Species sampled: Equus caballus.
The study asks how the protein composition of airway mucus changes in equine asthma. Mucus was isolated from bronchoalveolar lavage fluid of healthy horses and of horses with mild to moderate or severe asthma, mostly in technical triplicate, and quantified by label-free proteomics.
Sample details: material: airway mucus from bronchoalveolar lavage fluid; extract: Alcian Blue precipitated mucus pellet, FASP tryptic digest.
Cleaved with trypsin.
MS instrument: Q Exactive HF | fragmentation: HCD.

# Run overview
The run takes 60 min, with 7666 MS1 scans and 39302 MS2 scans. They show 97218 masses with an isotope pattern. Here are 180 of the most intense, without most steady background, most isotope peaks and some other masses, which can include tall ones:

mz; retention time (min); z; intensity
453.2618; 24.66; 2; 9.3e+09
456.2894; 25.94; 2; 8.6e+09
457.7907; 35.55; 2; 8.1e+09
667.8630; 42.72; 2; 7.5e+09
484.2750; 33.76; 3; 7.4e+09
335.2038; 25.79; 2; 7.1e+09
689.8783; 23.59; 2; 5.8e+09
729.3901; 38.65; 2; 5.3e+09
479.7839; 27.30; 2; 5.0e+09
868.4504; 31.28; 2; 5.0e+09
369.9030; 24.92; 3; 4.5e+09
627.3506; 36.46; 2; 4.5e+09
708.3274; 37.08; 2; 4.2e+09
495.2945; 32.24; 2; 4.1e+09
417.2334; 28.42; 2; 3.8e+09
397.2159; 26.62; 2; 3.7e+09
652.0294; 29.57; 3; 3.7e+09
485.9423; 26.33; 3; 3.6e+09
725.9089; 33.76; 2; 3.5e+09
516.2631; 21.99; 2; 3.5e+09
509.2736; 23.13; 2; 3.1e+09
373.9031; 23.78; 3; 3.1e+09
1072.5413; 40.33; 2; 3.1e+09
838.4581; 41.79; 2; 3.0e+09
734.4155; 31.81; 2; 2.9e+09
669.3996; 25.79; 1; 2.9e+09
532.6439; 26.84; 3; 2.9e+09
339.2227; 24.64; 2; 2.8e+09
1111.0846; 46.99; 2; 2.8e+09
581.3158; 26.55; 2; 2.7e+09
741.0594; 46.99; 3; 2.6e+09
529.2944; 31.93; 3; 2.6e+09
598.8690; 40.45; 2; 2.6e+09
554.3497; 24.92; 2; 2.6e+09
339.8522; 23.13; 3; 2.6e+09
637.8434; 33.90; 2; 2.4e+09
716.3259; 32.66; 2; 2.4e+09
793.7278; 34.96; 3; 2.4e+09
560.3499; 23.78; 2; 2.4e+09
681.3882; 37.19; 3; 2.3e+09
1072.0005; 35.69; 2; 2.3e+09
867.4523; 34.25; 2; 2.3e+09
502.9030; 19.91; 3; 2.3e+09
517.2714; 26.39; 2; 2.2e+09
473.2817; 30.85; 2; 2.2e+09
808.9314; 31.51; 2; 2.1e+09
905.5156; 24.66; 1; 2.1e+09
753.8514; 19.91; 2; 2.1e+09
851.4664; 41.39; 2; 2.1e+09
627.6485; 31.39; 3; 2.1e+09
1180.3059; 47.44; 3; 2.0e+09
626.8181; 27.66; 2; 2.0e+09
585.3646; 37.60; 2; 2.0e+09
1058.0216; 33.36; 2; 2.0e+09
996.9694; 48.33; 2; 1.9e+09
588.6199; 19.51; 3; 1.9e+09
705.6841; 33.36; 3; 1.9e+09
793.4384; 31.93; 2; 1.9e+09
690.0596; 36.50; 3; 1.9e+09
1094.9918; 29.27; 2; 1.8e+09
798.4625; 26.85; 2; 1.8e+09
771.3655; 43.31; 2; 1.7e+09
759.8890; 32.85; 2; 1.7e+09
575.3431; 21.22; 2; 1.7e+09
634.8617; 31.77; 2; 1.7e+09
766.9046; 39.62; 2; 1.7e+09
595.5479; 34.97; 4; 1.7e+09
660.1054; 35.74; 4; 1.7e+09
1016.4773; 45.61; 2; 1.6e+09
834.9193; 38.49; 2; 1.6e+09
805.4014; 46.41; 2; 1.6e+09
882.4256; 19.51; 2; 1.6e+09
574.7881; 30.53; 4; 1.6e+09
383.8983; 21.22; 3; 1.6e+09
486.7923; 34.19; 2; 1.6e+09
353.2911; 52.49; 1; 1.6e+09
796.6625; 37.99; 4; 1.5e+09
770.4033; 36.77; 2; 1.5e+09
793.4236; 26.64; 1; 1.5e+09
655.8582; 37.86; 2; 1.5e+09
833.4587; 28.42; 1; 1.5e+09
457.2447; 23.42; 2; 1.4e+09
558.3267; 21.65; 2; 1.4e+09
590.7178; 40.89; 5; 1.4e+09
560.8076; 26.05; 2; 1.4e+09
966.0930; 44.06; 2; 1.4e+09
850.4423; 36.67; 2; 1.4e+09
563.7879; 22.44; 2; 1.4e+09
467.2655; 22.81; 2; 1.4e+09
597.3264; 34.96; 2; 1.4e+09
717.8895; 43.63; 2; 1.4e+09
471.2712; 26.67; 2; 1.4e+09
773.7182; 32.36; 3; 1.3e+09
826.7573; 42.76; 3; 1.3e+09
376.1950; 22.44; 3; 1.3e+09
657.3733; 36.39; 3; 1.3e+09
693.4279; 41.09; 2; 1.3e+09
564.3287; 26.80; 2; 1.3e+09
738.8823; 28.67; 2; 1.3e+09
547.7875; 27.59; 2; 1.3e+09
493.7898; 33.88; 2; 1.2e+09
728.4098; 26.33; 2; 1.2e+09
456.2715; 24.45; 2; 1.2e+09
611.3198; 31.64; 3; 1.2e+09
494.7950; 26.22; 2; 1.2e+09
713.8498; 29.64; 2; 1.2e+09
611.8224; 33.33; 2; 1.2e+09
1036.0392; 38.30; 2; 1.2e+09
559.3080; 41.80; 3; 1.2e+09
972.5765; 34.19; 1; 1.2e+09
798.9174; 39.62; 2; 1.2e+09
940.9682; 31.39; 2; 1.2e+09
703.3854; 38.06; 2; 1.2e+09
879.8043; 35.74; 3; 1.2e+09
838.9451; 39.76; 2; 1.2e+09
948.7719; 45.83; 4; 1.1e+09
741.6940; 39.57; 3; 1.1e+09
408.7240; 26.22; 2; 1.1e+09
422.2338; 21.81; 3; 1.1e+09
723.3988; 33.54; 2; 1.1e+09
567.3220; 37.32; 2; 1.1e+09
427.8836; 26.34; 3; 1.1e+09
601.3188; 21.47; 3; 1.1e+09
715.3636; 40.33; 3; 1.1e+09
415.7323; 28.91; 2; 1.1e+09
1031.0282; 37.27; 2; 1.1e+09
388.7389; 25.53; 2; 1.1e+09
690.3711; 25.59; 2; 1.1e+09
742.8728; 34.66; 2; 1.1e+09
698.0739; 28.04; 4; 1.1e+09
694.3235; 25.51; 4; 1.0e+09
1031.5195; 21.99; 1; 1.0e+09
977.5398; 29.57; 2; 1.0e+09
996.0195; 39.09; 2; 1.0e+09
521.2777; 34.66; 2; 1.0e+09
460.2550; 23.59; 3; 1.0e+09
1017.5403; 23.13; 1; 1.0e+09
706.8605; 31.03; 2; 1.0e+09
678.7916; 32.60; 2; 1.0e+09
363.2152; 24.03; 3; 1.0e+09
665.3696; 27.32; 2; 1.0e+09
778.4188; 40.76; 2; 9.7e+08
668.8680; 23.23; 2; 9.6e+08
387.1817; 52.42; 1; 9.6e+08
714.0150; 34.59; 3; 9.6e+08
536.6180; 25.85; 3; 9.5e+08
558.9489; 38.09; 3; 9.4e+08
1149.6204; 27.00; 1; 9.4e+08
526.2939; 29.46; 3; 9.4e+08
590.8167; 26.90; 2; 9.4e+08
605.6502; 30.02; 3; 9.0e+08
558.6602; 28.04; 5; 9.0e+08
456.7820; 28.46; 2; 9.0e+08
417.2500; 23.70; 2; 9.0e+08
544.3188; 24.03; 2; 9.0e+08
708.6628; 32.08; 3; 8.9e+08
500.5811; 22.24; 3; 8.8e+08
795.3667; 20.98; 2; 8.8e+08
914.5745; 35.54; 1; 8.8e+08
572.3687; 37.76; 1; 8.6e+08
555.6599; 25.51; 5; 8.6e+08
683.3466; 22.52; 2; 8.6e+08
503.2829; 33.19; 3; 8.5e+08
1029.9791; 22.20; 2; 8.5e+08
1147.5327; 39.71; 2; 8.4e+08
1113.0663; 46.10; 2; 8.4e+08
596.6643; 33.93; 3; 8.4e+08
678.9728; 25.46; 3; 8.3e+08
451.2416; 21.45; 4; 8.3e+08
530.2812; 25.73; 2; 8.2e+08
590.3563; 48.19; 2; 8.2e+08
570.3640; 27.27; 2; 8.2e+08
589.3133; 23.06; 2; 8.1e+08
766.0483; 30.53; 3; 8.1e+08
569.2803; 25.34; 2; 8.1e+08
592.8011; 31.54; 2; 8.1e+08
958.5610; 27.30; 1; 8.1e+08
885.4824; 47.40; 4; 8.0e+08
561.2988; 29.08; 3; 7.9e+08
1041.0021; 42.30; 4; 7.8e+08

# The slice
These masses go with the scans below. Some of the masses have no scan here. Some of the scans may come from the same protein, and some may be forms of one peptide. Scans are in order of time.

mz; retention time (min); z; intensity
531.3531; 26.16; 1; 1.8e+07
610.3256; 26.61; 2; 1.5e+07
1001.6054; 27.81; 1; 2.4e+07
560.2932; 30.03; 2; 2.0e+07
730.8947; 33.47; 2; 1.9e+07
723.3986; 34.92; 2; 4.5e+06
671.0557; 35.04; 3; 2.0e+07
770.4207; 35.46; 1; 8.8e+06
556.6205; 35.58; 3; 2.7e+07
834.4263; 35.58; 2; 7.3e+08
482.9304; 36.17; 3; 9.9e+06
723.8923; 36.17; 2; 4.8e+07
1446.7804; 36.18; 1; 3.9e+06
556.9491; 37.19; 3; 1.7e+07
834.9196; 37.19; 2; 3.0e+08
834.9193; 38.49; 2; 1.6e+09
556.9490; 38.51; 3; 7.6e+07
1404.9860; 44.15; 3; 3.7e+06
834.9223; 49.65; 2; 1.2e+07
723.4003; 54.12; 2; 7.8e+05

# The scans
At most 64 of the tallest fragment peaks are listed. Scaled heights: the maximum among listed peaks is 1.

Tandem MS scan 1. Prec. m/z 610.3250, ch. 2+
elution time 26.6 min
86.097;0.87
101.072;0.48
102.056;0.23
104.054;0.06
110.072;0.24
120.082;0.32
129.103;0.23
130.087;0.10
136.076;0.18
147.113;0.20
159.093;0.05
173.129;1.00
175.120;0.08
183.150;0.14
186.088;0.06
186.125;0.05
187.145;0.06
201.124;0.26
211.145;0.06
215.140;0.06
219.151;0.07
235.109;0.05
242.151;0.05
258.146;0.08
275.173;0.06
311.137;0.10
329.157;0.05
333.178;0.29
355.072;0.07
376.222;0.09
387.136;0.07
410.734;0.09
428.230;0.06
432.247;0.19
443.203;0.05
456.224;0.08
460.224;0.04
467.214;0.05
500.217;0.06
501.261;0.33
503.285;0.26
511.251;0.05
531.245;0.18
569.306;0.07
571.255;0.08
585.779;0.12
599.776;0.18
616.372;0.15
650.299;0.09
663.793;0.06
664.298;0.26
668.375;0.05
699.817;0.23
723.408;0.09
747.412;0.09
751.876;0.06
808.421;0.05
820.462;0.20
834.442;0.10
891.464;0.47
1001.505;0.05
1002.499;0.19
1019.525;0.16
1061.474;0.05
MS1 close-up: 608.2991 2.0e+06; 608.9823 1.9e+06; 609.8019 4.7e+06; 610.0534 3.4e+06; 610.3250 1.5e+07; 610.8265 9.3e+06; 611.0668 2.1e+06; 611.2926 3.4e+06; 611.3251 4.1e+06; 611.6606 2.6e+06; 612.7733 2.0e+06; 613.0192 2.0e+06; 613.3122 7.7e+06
Suggested sequence: SLQGSMLAVGEK
Estimated probability: 99%
Competing matches: nothing close
Protein: Pulmonary surfactant-associated protein A (SFTPA1, Q95L88)
Identified fragments: 173.13 [a2+], 86.10 [imm(L/I)], 101.07 [imm(Q)], 891.46 [y9+], 501.26 [y10-H2O++], 333.18 [y3+], 503.29 [y5+], 201.12 [b2+], 102.06 [imm(E)], 129.10 [y1-H2O+], 147.11 [y1+], 432.25 [y4+], 1002.50 [y10-NH3+], 1019.53 [y10+], 616.37 [y6+], 130.09 [y1-NH3+], 834.44 [y8+], 747.41 [y7+], 258.15 [y2-H2O+], 186.09 [QG internal], 104.05 [imm(M)], 1001.51 [y10-H2O+], 242.15 [LQ internal]

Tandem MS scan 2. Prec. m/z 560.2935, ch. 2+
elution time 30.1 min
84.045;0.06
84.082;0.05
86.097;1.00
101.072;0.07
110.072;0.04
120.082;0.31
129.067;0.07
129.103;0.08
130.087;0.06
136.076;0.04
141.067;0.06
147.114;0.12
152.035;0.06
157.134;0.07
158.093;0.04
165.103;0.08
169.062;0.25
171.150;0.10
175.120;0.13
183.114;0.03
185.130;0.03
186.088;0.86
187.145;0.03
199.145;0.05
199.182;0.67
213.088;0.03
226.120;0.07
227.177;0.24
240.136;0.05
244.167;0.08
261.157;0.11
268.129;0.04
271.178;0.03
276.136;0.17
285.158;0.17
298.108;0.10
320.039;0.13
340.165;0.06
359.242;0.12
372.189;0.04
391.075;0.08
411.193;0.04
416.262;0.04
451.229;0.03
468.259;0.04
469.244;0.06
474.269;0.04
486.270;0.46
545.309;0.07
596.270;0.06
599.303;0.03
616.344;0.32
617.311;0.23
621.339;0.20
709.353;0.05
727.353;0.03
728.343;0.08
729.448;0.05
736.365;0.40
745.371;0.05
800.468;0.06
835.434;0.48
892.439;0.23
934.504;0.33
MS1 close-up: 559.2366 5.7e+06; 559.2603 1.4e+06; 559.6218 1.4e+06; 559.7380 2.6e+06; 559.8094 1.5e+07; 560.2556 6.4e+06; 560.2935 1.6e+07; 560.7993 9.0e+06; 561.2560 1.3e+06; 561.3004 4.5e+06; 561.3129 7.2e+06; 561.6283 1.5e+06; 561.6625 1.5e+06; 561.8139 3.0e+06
Suggested sequence: GQVVDFDAIR
Estimated probability: 99%
Competing matches: nothing close
Protein: Pulmonary surfactant-associated protein A (SFTPA1, Q95L88)
Identified fragments: 86.10 [imm(L/I)], 186.09 [b2+], 835.43 [y7+], 736.37 [y6+], 934.50 [y8+], 120.08 [imm(F)], 169.06 [b2-NH3+], 621.34 [y5+], 285.16 [b3+], 175.12 [y1+], 359.24 [y3+], 171.15 [VV-CO internal], 157.13 [AI-CO internal], 101.07 [imm(Q)], 84.05 [imm(Q-NH3)], 199.15 [VV internal], 158.09 [a2+], 474.27 [y4+], 268.13 [b3-NH3+], 185.13 [AI internal], 271.18 [y2-NH3+]

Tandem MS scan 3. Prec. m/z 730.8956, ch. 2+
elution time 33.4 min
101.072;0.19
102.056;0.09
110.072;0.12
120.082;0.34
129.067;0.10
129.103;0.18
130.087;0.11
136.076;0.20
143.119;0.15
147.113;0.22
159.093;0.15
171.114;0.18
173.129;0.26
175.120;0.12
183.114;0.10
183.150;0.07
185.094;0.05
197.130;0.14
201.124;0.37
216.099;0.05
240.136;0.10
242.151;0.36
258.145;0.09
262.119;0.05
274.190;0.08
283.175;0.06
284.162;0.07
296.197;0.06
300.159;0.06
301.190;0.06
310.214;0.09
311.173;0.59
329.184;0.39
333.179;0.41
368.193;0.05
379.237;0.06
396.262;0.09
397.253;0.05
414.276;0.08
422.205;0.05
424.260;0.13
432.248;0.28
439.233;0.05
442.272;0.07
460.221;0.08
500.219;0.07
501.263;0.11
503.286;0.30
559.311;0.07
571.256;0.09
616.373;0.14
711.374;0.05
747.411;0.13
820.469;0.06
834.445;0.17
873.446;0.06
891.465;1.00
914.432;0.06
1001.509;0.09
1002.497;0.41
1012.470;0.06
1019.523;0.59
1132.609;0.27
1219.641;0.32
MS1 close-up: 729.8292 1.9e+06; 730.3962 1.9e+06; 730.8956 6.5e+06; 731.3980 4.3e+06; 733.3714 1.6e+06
Relative to scan 1, the neutral mass is about 241.14 Da heavier. Shared peaks include scan 1's y3+, y4+, y5+, y6+, y7+, y8+, y9+ and y10+. Moved by the same mass: that scan's b2+ to 442.27 (b5+ here).
Suggested sequence: GALSLQGSMLAVGEK
Estimated probability: 99%
Competing matches: nothing close
Protein: Pulmonary surfactant-associated protein A (SFTPA1, Q95L88)
Identified fragments: 891.47 [y9+], 1019.52 [y10+], 311.17 [b4-H2O+], 1002.50 [y10-NH3+], 333.18 [y3+], 329.18 [b4+], 201.12 [LS internal], 242.15 [b3+], 1219.64 [y12+], 503.29 [y5+], 432.25 [y4+], 1132.61 [y11+], 173.13 [LS-CO internal], 147.11 [y1+], 101.07 [a2+], 129.10 [y1-H2O+], 171.11 [AV internal], 834.45 [y8+], 143.12 [AV-CO internal], 616.37 [y6+], 424.26 [b5-H2O+], 747.41 [y7+], 501.26 [y10-H2O++], 130.09 [y1-NH3+], 129.07 [b2+], 183.11 [LS-H2O internal], 102.06 [imm(E)], 1001.51 [y10-H2O+], 258.15 [y2-H2O+], 414.28 [a5+], 442.27 [b5+], 301.19 [a4+]

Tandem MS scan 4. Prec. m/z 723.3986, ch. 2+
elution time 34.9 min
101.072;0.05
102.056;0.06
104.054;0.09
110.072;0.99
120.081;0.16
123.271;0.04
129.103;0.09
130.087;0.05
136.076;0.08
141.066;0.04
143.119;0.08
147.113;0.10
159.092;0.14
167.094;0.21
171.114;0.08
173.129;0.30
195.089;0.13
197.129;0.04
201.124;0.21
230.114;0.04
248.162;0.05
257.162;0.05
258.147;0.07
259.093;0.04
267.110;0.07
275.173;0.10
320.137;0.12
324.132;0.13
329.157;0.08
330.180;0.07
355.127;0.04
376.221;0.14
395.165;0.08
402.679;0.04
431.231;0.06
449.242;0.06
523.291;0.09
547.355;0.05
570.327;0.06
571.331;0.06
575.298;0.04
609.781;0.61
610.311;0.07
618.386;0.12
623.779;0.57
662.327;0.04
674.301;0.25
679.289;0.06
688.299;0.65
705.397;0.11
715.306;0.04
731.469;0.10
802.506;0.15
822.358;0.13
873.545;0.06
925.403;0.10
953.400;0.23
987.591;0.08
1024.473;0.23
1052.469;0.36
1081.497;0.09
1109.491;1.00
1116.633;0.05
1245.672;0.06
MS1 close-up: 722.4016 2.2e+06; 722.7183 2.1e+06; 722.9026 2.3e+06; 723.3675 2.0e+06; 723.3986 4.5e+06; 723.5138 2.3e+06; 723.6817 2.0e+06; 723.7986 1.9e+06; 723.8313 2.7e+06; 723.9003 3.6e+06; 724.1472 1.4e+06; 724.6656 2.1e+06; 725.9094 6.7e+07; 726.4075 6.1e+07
Suggested sequence: SLEENAAIASLVTK
Estimated probability: 90%
Competing matches: nothing close
Protein: Pulmonary surfactant-associated protein A (SFTPA1, Q95L88)
Identified fragments: 173.13 [a2+], 201.12 [b2+], 802.51 [y8+], 618.39 [y6+], 731.47 [y7+], 147.11 [y1+], 129.10 [y1-H2O+], 987.59 [y10+], 873.55 [y9+], 102.06 [imm(E)], 1245.67 [y12+], 1116.63 [y11+], 248.16 [y2+], 130.09 [y1-NH3+]

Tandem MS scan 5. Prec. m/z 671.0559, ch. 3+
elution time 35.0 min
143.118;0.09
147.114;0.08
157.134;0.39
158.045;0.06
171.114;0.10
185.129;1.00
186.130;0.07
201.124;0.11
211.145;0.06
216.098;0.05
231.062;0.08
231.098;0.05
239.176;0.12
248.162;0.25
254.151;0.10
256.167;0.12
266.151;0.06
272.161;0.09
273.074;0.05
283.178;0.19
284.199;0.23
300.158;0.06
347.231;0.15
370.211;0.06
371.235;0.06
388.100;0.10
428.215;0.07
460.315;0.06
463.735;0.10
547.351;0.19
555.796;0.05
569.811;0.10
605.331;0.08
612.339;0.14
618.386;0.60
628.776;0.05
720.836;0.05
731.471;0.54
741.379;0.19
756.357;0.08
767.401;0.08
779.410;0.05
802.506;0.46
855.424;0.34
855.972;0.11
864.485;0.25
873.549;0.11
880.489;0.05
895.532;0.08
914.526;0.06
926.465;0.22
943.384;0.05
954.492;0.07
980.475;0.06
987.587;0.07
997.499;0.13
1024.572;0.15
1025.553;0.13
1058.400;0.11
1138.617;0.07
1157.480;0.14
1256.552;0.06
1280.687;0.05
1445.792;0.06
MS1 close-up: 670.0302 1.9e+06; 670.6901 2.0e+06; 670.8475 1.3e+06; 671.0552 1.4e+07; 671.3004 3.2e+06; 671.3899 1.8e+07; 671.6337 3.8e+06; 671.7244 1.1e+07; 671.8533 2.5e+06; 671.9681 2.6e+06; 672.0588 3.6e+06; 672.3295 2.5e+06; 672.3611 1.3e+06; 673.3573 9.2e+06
Relative to scan 4, this peptide measures about 565.36 Da heavier. The peaks in common include scan 4's y1+, y2+, y6+, y7+, y8+, y9+ and y10+.
Suggested sequence: IAVPK[Carbamidomethyl]SLEENAAIASLVTK
Estimated probability: 70%
Competing matches: nothing close
Protein: Pulmonary surfactant-associated protein A (SFTPA1, Q95L88), if the peptide is right
Identified fragments: 185.13 [b2+], 618.39 [y6+], 731.47 [y7+], 802.51 [y8+], 157.13 [a2+], 248.16 [y2+], 864.49 [y16++], 284.20 [b3+], 547.35 [y5+], 741.38 [PK[Carbamidomethyl]SLEE internal], 283.18 [PK[Carbamidomethyl] internal], 347.23 [y3+], 1024.57 [b9+], 612.34 [PK[Carbamidomethyl]SLE internal], 256.17 [AAI internal], 855.97 [y16-NH3++], 873.55 [y9+], 201.12 [SL internal], 254.15 [IAS-H2O internal], 569.81 [b10++], 171.11 [AV internal], 143.12 [AV-CO internal], 272.16 [IAS internal], 147.11 [y1+], 605.33 [b11++], 895.53 [b8+], 1138.62 [b10+], 987.59 [y10+], 1445.79 [y14+], 370.21 [PK[Carbamidomethyl]S internal], 460.32 [y4+], 1280.69 [b12+]

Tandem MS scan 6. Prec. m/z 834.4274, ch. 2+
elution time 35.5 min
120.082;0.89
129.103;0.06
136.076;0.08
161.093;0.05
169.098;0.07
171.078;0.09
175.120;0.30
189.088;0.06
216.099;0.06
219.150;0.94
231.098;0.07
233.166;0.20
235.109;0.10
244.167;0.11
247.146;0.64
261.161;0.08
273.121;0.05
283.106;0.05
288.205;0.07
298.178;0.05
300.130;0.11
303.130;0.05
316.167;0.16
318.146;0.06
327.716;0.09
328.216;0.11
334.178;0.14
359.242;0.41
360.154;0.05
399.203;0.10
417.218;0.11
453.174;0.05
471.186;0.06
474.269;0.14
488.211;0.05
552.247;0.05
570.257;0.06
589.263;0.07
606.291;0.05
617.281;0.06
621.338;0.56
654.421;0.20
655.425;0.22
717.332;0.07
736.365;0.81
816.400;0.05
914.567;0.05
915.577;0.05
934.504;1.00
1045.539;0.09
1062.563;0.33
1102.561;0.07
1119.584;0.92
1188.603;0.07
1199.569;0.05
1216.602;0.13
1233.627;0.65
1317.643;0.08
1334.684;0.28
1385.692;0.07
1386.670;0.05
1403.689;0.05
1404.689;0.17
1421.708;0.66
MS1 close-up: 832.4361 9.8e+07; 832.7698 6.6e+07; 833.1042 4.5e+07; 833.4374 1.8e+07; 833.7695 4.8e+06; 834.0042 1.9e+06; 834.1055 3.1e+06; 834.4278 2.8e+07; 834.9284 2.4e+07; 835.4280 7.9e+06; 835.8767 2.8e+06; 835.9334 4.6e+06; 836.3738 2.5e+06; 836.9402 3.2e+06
Against scan 2, the neutral mass is about 548.27 Da heavier. Recurring here: that scan's y1+, y3+, y4+, y5+, y6+ and y8+.
Suggested sequence: VFSTNGQVVDFDAIR
Estimated probability: 99%
Competing matches: nothing close
Protein: Pulmonary surfactant-associated protein A (SFTPA1, Q95L88)
Identified fragments: 934.50 [y8+], 219.15 [a2+], 1119.58 [y10+], 120.08 [imm(F)], 736.37 [y6+], 1421.71 [y13+], 1233.63 [y11+], 247.15 [b2+], 621.34 [y5+], 359.24 [y3+], 1062.56 [y9+], 175.12 [y1+], 1334.68 [y12+], 1404.69 [y13-NH3+], 316.17 [b3-H2O+], 474.27 [y4+], 334.18 [b3+], 1216.60 [y11-NH3+], 300.13 [NGQ internal], 417.22 [b4-H2O+], 235.11 [FS internal], 399.20 [NGQV internal], 1045.54 [y9-NH3+], 171.08 [ST-H2O internal], 1317.64 [y12-NH3+], 288.21 [y2+], 1102.56 [y10-NH3+], 589.26 [b6-NH3+], 216.10 [TN internal], 189.09 [ST internal], 360.15 [STNG internal], 606.29 [b6+], 1403.69 [y13-H2O+], 273.12 [TNG internal], 816.40 [b8-NH3+], 161.09 [ST-CO internal], 303.13 [STN internal]

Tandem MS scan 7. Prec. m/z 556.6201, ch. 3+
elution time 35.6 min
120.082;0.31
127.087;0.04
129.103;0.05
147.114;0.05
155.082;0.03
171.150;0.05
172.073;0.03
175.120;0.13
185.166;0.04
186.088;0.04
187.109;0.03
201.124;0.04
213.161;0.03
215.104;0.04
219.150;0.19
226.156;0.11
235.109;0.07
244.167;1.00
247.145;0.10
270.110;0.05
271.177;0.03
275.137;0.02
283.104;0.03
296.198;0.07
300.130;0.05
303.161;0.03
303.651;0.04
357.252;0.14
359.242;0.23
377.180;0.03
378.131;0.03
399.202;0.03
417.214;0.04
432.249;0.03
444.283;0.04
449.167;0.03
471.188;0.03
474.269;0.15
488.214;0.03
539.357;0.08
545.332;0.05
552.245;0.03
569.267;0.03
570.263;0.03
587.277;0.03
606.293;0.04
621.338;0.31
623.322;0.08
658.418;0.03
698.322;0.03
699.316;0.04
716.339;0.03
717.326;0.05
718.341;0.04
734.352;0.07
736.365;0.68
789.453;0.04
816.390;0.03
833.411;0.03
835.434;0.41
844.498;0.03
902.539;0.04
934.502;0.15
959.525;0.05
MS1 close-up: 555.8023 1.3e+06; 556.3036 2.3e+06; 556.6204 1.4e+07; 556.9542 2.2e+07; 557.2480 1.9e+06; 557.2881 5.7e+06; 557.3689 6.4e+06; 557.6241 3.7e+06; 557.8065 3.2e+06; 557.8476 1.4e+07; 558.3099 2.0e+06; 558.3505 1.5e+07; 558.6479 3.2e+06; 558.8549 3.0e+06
The same neutral mass as scan 6, in a different charge state and at about the same time. Shared peaks include scan 6's b2+, b6+, y1+, y3+, y4+, y5+, y6+ and y8+.
Suggested sequence: VFSTNGQVVDFDAIR
Estimated probability: 99%
Competing matches: nothing close
Protein: Pulmonary surfactant-associated protein A (SFTPA1, Q95L88)
Identified fragments: 736.37 [y6+], 835.43 [y7+], 120.08 [imm(F)], 621.34 [y5+], 359.24 [y3+], 219.15 [a2+], 474.27 [y4+], 934.50 [y8+], 175.12 [y1+], 247.15 [b2+], 734.35 [b7+], 235.11 [FS internal], 717.33 [b7-NH3+], 300.13 [NGQ internal], 215.10 [VD internal], 186.09 [GQ internal], 417.21 [b4-H2O+], 606.29 [b6+], 716.34 [b7-H2O+], 172.07 [NG internal], 378.13 [DFD internal], 449.17 [DFDA internal], 187.11 [VD-CO internal], 399.20 [NGQV internal], 816.39 [b8-NH3+], 833.41 [b8+], 271.18 [y2-NH3+]

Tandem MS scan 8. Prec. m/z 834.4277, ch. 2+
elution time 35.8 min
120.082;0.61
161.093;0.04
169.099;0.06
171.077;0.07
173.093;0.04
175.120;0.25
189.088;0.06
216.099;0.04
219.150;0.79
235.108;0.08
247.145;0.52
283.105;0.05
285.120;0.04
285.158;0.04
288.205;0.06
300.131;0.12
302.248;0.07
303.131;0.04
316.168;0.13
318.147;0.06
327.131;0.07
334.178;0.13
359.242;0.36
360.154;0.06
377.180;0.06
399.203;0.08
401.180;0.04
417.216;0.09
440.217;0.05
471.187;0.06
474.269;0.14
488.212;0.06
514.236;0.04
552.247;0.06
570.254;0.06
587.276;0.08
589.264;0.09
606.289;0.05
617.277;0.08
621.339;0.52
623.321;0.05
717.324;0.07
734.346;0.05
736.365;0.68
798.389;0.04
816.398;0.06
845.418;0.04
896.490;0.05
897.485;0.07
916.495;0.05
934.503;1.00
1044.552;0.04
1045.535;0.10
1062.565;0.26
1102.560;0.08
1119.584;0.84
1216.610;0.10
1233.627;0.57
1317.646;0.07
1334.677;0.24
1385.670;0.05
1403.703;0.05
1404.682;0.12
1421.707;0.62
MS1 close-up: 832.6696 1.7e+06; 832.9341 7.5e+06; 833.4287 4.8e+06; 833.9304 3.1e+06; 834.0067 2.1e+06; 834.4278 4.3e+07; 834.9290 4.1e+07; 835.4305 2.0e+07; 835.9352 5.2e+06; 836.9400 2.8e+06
The same precursor as scan 6 and at about the same time. Shared peaks include scan 6's y5+, y6+, y8+, y9+, y10+, y11+, y12+ and y13+.
Suggested sequence: VFSTNGQVVDFDAIR
Estimated probability: 99%
Competing matches: nothing close
Protein: Pulmonary surfactant-associated protein A (SFTPA1, Q95L88)
Identified fragments: 934.50 [y8+], 1119.58 [y10+], 219.15 [a2+], 736.37 [y6+], 1421.71 [y13+], 120.08 [imm(F)], 1233.63 [y11+], 621.34 [y5+], 247.15 [b2+], 359.24 [y3+], 1062.57 [y9+], 175.12 [y1+], 1334.68 [y12+], 474.27 [y4+], 316.17 [b3-H2O+], 334.18 [b3+], 1404.68 [y13-NH3+], 300.13 [NGQ internal], 1216.61 [y11-NH3+], 1045.54 [y9-NH3+], 417.22 [b4-H2O+], 589.26 [b6-NH3+], 235.11 [FS internal], 1102.56 [y10-NH3+], 399.20 [NGQV internal], 171.08 [ST-H2O internal], 717.32 [b7-NH3+], 1317.65 [y12-NH3+], 360.15 [STNG internal], 189.09 [ST internal], 816.40 [b8-NH3+], 288.21 [y2+], 734.35 [b7+], 916.50 [y8-H2O+], 1403.70 [y13-H2O+], 606.29 [b6+], 401.18 [TNGQ internal], 161.09 [ST-CO internal], 285.16 [GQV internal], 216.10 [TN internal], 1044.55 [y9-H2O+], 303.13 [STN internal], 285.12 [STN-H2O internal]

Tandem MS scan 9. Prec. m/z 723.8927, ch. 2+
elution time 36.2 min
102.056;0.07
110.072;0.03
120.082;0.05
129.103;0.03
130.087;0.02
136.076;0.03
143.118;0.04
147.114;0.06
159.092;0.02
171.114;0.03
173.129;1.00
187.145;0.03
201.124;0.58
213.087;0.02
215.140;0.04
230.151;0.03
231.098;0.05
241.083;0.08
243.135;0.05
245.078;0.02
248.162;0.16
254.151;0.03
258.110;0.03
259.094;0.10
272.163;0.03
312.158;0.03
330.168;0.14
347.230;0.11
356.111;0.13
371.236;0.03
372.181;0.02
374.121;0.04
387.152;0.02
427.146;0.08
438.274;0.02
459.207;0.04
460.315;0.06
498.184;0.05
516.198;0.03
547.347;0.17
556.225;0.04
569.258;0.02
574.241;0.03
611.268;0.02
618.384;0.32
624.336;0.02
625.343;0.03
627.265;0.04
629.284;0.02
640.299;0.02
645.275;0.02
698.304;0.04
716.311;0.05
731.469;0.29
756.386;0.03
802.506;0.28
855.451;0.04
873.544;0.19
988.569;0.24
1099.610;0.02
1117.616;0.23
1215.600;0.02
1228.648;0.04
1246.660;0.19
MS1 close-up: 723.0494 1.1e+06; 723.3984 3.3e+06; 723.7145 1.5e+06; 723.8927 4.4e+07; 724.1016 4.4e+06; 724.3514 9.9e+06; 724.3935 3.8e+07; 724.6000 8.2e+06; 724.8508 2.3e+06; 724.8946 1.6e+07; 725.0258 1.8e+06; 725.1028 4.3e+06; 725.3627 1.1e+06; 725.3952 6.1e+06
Compared with scan 4, this peptide measures about 0.99 Da heavier. The peaks in common include that scan's b2+, y1+, y2+, y6+, y7+, y8+ and y9+. Shifted by that mass: scan 4's y10+ to 988.57, y11+ to 1117.62, y12+ to 1246.66.
Suggested sequence: SLEEN[Deamidated]AAIASLVTK
Estimated probability: 99%
Competing matches: nothing close
Protein: Pulmonary surfactant-associated protein A (SFTPA1, Q95L88)
Identified fragments: 173.13 [a2+], 201.12 [b2+], 618.38 [y6+], 731.47 [y7+], 802.51 [y8+], 988.57 [y10+], 1117.62 [y11+], 873.54 [y9+], 1246.66 [y12+], 547.35 [y5+], 248.16 [y2+], 330.17 [b3+], 356.11 [EEN[Deamidated]-H2O internal], 347.23 [y3+], 259.09 [EE internal], 241.08 [EE-H2O internal], 102.06 [imm(E)], 460.32 [y4+], 147.11 [y1+], 243.14 [LE internal], 231.10 [EE-CO internal], 716.31 [b7+], 698.30 [b7-H2O+], 374.12 [EEN[Deamidated] internal], 215.14 [LE-CO internal], 556.23 [b5-H2O+], 1228.65 [y12-H2O+], 627.27 [b6-H2O+], 459.21 [b4+], 230.15 [y2-H2O+], 254.15 [IAS-H2O internal], 272.16 [IAS internal], 129.10 [y1-H2O+], 574.24 [b5+], 258.11 [N[Deamidated]AA internal], 312.16 [b3-H2O+], 645.28 [b6+], 1099.61 [y11-H2O+], 130.09 [y1-NH3+], 387.15 [EN[Deamidated]AA internal], 372.18 [LEE internal], 245.08 [EN[Deamidated] internal]

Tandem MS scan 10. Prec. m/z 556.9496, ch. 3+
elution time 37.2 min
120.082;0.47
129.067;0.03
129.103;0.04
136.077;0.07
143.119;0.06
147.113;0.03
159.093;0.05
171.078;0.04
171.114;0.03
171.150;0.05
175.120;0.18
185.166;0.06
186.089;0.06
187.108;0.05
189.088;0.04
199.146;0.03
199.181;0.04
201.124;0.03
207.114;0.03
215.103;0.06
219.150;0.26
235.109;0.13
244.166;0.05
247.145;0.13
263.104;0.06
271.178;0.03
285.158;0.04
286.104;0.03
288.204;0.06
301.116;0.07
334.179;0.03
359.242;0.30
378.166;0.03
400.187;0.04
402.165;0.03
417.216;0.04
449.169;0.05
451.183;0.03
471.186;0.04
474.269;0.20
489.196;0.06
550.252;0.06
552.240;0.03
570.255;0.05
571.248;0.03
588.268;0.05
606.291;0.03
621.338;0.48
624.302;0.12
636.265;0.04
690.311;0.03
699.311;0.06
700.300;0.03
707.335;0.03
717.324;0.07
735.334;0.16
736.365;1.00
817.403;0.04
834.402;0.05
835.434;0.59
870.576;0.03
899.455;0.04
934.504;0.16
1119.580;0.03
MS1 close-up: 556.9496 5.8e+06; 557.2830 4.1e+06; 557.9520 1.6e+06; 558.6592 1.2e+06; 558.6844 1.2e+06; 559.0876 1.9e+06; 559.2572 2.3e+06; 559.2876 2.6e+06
Relative to scan 8, the neutral mass is about 0.99 Da heavier. Shared peaks include that scan's y1+, y2+, y3+, y4+, y5+, y6+, y8+ and y10+. Moved by the same mass: scan 8's b7+ to 735.33.
Suggested sequence: VFSTN[Deamidated]GQVVDFDAIR
Estimated probability: 98%
Competing matches: nothing close
Protein: Pulmonary surfactant-associated protein A (SFTPA1, Q95L88)
Identified fragments: 736.37 [y6+], 835.43 [y7+], 621.34 [y5+], 120.08 [imm(F)], 359.24 [y3+], 219.15 [a2+], 474.27 [y4+], 175.12 [y1+], 735.33 [b7+], 934.50 [y8+], 235.11 [FS internal], 247.15 [b2+], 301.12 [N[Deamidated]GQ internal], 717.32 [b7-H2O+], 186.09 [GQ internal], 288.20 [y2+], 215.10 [VD internal], 550.25 [b5+], 263.10 [DF internal], 171.15 [VV-CO internal], 834.40 [b8+], 449.17 [DFDA internal], 187.11 [VD-CO internal], 400.19 [N[Deamidated]GQV internal], 417.22 [b4-H2O+], 171.08 [ST-H2O internal], 189.09 [ST internal], 285.16 [GQV internal], 271.18 [y2-NH3+], 402.17 [TN[Deamidated]GQ internal], 199.15 [VV internal], 334.18 [b3+], 707.34 [a7+], 451.18 [FSTN[Deamidated] internal], 1119.58 [y10+], 207.11 [FS-CO internal]

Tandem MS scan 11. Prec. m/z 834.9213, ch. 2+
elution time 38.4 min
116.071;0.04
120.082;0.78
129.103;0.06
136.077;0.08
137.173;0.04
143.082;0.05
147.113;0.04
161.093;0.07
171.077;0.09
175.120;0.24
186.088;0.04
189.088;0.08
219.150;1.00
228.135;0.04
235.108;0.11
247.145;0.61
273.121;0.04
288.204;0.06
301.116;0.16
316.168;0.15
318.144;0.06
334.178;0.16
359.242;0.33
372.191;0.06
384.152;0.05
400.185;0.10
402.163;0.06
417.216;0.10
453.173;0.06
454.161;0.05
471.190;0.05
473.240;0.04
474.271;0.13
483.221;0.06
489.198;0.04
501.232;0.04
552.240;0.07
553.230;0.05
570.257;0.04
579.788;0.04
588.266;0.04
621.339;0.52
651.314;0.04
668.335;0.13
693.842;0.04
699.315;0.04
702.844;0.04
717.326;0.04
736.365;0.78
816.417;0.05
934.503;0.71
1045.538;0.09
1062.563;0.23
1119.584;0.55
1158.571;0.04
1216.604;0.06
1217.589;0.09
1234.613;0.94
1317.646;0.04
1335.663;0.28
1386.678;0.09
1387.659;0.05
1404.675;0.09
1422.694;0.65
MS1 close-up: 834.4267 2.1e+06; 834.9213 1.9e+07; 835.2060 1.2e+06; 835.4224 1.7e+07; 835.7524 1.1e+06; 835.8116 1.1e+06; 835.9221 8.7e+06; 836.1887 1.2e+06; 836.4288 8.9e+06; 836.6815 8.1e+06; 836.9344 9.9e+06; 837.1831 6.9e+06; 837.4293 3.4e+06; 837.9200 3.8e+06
Same neutral mass as scan 10, at another charge. The peaks in common include scan 10's y1+, y2+, y3+, y4+, y5+, y6+, y8+ and y10+.
Suggested sequence: VFSTN[Deamidated]GQVVDFDAIR
Estimated probability: 99%
Competing matches: nothing close
Protein: Pulmonary surfactant-associated protein A (SFTPA1, Q95L88)
Identified fragments: 219.15 [a2+], 1234.61 [y11+], 736.37 [y6+], 120.08 [imm(F)], 934.50 [y8+], 1422.69 [y13+], 247.15 [b2+], 1119.58 [y10+], 621.34 [y5+], 359.24 [y3+], 1335.66 [y12+], 175.12 [y1+], 1062.56 [y9+], 334.18 [b3+], 301.12 [N[Deamidated]GQ internal], 316.17 [b3-H2O+], 668.34 [y12++], 474.27 [y4+], 235.11 [FS internal], 417.22 [b4-H2O+], 400.19 [N[Deamidated]GQV internal], 171.08 [ST-H2O internal], 1404.68 [y13-H2O+], 1045.54 [y9-NH3+], 1217.59 [y11-NH3+], 189.09 [ST internal], 161.09 [ST-CO internal], 288.20 [y2+], 402.16 [TN[Deamidated]GQ internal], 1216.60 [y11-H2O+], 186.09 [GQ internal], 228.14 [QV internal], 717.33 [b7-H2O+], 702.84 [y13-H2O++], 1317.65 [y12-H2O+]

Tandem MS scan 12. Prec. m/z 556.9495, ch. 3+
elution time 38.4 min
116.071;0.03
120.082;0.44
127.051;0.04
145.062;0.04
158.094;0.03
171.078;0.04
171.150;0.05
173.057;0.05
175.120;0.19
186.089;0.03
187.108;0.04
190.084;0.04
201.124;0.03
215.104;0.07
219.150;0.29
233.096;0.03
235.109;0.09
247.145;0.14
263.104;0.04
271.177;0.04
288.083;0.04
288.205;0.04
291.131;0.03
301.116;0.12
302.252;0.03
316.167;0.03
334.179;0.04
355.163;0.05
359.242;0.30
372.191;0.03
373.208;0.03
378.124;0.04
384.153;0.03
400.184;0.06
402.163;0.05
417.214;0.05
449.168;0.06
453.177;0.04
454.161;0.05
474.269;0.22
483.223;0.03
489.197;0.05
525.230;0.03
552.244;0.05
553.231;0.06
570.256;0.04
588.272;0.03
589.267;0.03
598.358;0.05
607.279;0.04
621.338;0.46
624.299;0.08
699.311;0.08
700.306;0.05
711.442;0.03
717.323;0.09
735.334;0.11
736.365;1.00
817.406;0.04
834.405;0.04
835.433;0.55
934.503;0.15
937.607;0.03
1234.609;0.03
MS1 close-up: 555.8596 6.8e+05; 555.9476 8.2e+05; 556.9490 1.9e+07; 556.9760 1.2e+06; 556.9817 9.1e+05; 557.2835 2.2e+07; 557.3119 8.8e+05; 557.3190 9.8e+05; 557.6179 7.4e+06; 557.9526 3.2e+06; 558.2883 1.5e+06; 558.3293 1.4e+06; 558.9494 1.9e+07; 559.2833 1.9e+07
Same precursor as scan 10. Recurring here: that scan's y1+, y2+, y3+, y4+, y5+, y6+, y7+ and y8+.
Suggested sequence: VFSTN[Deamidated]GQVVDFDAIR
Estimated probability: 95%
Competing matches: nothing close
Protein: Pulmonary surfactant-associated protein A (SFTPA1, Q95L88)
Identified fragments: 736.37 [y6+], 835.43 [y7+], 621.34 [y5+], 120.08 [imm(F)], 359.24 [y3+], 219.15 [a2+], 474.27 [y4+], 175.12 [y1+], 934.50 [y8+], 247.15 [b2+], 301.12 [N[Deamidated]GQ internal], 735.33 [b7+], 235.11 [FS internal], 717.32 [b7-H2O+], 215.10 [VD internal], 449.17 [DFDA internal], 400.18 [N[Deamidated]GQV internal], 173.06 [N[Deamidated]G internal], 417.21 [b4-H2O+], 402.16 [TN[Deamidated]GQ internal], 834.41 [b8+], 187.11 [VD-CO internal], 271.18 [y2-NH3+], 288.21 [y2+], 607.28 [b6+], 145.06 [N[Deamidated]G-CO internal], 263.10 [DF internal], 334.18 [b3+], 1234.61 [y11+], 186.09 [GQ internal], 316.17 [b3-H2O+], 589.27 [b6-H2O+], 158.09 [y1-NH3+]

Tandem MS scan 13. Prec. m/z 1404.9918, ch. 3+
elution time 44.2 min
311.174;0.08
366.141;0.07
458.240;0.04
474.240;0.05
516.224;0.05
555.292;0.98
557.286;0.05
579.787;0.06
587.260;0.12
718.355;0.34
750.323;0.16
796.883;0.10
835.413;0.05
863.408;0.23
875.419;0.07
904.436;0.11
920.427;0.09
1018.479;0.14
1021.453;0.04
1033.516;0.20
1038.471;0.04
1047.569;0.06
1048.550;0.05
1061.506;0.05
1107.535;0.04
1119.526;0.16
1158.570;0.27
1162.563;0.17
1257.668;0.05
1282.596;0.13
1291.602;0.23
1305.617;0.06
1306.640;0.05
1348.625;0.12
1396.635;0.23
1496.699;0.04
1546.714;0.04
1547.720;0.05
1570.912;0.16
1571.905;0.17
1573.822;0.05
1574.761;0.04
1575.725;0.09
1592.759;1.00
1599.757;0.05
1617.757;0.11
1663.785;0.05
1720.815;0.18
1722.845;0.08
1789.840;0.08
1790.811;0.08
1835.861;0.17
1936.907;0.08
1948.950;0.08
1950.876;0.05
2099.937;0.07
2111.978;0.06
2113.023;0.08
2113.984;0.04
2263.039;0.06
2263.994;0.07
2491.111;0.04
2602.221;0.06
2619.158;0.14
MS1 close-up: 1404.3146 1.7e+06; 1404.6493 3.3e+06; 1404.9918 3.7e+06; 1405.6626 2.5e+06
Suggested sequence: HNTYAYLGLEEGPTAGDFYYLDGAPVNYTNWYPGEPR via the M+2 peak
Estimated probability: 99%
Competing matches: nothing close
Protein: Pulmonary surfactant-associated protein A (SFTPA1, Q95L88)
Identified fragments: 1592.76 [y13+], 555.29 [y5+], 718.36 [y6+], 863.41 [b7+], 1396.64 [y11+], 1291.60 [b11+], 1033.52 [b9+], 1720.82 [y15+], 1162.56 [b10+], 1835.86 [y16+], 750.32 [b6+], 1119.53 [y9+], 1018.48 [y8+], 2619.16 [b24+], 1282.60 [y10+], 1348.63 [b12+], 587.26 [b5+], 904.44 [y7+], 1617.76 [b15+], 796.88 [y13++], 1575.73 [y13-NH3+], 920.43 [b8+], 1948.95 [y17+], 1789.84 [b17+], 311.17 [PVN internal], 1936.91 [b18+], 2099.94 [b19+], 2111.98 [y18+], 2263.04 [b20+], 1599.76 [b15-H2O+], 474.24 [PVNY internal], 835.41 [a7+], 516.22 [b4+], 1547.72 [b14+ M+1], 1663.79 [y14+], 2491.11 [b22+], 458.24 [y4+], 1546.71 [b14+], 1574.76 [y13-H2O+]

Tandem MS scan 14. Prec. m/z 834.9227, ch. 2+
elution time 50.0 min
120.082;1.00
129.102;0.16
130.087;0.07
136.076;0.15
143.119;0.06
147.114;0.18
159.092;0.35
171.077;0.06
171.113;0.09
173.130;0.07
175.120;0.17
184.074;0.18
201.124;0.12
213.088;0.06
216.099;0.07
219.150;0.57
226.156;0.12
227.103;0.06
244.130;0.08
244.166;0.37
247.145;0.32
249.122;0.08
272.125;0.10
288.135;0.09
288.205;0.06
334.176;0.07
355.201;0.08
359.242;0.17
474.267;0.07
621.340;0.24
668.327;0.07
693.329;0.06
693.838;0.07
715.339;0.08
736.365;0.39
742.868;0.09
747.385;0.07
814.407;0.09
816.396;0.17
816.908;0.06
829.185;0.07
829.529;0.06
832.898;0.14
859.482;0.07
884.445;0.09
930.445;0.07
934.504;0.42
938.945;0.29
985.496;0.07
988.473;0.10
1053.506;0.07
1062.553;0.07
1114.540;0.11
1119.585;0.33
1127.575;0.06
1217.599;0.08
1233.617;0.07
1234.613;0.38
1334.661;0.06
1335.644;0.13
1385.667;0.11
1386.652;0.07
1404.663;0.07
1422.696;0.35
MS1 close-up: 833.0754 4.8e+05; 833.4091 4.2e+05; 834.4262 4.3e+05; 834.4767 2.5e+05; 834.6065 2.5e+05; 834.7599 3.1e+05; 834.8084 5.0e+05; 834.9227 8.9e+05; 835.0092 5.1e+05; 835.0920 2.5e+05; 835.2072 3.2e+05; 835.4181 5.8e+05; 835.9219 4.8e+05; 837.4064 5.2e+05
Same precursor as scan 11, but 12 min later. The peaks in common include that scan's y5+, y6+, y8+, y9+, y10+, y11+, y12++ and y13+.
Suggested sequence: VFSTN[Deamidated]GQVVDFDAIR
Estimated probability: 99%
Competing matches: nothing close
Protein: Pulmonary surfactant-associated protein A (SFTPA1, Q95L88)
Identified fragments: 120.08 [imm(F)], 219.15 [a2+], 934.50 [y8+], 736.37 [y6+], 1234.61 [y11+], 1422.70 [y13+], 1119.59 [y10+], 247.15 [b2+], 621.34 [y5+], 175.12 [y1+], 816.40 [b8-H2O+], 359.24 [y3+], 1062.55 [y9+], 474.27 [y4+], 668.33 [y12++], 334.18 [b3+], 288.21 [y2+]

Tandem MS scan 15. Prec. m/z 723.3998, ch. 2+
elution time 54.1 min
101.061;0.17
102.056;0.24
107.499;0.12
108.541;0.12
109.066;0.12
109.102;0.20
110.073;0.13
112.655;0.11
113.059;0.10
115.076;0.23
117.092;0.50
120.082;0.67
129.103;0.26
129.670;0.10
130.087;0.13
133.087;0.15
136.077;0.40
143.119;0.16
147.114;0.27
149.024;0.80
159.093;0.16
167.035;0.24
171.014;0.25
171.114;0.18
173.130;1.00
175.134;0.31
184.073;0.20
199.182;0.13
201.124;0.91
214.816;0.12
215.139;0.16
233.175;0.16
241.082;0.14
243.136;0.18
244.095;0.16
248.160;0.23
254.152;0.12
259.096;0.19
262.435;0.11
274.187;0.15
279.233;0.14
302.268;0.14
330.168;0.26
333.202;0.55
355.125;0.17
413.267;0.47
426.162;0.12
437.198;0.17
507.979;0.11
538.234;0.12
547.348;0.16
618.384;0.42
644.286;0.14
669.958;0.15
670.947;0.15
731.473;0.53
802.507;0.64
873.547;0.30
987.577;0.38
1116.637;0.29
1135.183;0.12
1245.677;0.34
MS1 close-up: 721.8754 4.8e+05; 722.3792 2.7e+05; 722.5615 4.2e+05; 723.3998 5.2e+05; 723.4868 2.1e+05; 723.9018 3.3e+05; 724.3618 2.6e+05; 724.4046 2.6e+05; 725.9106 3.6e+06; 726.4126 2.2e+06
Same precursor as scan 4, but 19 min later. Recurring here: scan 4's y2+, y6+, y7+, y8+, y9+, y10+, y11+ and y12+.
Suggested sequence: SLEENAAIASLVTK
Estimated probability: 99%
Competing matches: nothing close
Protein: Pulmonary surfactant-associated protein A (SFTPA1, Q95L88)
Identified fragments: 173.13 [a2+], 201.12 [b2+], 802.51 [y8+], 731.47 [y7+], 618.38 [y6+], 987.58 [y10+], 1245.68 [y12+], 873.55 [y9+], 1116.64 [y11+], 147.11 [y1+], 330.17 [b3+], 129.10 [y1-H2O+], 102.06 [imm(E)], 248.16 [y2+], 547.35 [y5+], 644.29 [b6+], 130.09 [y1-NH3+]

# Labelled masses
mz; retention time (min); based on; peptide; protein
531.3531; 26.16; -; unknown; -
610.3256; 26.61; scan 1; SLQGSMLAVGEK; SFTPA1
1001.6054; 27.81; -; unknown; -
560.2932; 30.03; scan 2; GQVVDFDAIR; SFTPA1
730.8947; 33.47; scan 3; GALSLQGSMLAVGEK; SFTPA1
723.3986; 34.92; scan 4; SLEENAAIASLVTK; SFTPA1
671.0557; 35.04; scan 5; IAVPK[Carbamidomethyl]SLEENAAIASLVTK (uncertain); SFTPA1, if the peptide is right
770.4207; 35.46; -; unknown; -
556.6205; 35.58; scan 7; VFSTNGQVVDFDAIR; SFTPA1
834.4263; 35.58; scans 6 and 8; VFSTNGQVVDFDAIR; SFTPA1
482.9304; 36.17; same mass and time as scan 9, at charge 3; SLEEN[Deamidated]AAIASLVTK; SFTPA1
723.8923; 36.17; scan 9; SLEEN[Deamidated]AAIASLVTK; SFTPA1
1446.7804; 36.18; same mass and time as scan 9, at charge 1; SLEEN[Deamidated]AAIASLVTK; SFTPA1
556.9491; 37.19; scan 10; VFSTN[Deamidated]GQVVDFDAIR; SFTPA1
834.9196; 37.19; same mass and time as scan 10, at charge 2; VFSTN[Deamidated]GQVVDFDAIR; SFTPA1
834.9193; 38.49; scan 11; VFSTN[Deamidated]GQVVDFDAIR; SFTPA1
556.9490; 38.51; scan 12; VFSTN[Deamidated]GQVVDFDAIR; SFTPA1
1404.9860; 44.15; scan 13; HNTYAYLGLEEGPTAGDFYYLDGAPVNYTNWYPGEPR via the M+2 peak; SFTPA1
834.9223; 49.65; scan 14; VFSTN[Deamidated]GQVVDFDAIR; SFTPA1
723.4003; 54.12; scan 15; SLEENAAIASLVTK; SFTPA1

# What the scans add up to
- Scans 1, 2, 3, 4, 6, 7, 8, 9, 10, 11, 12, 13, 14 and 15: 6 peptides of Pulmonary surfactant-associated protein A (SFTPA1, Q95L88). These scans cover residues 123-152 and 167-217 of its 248 residues. Scan 5 may belong here too.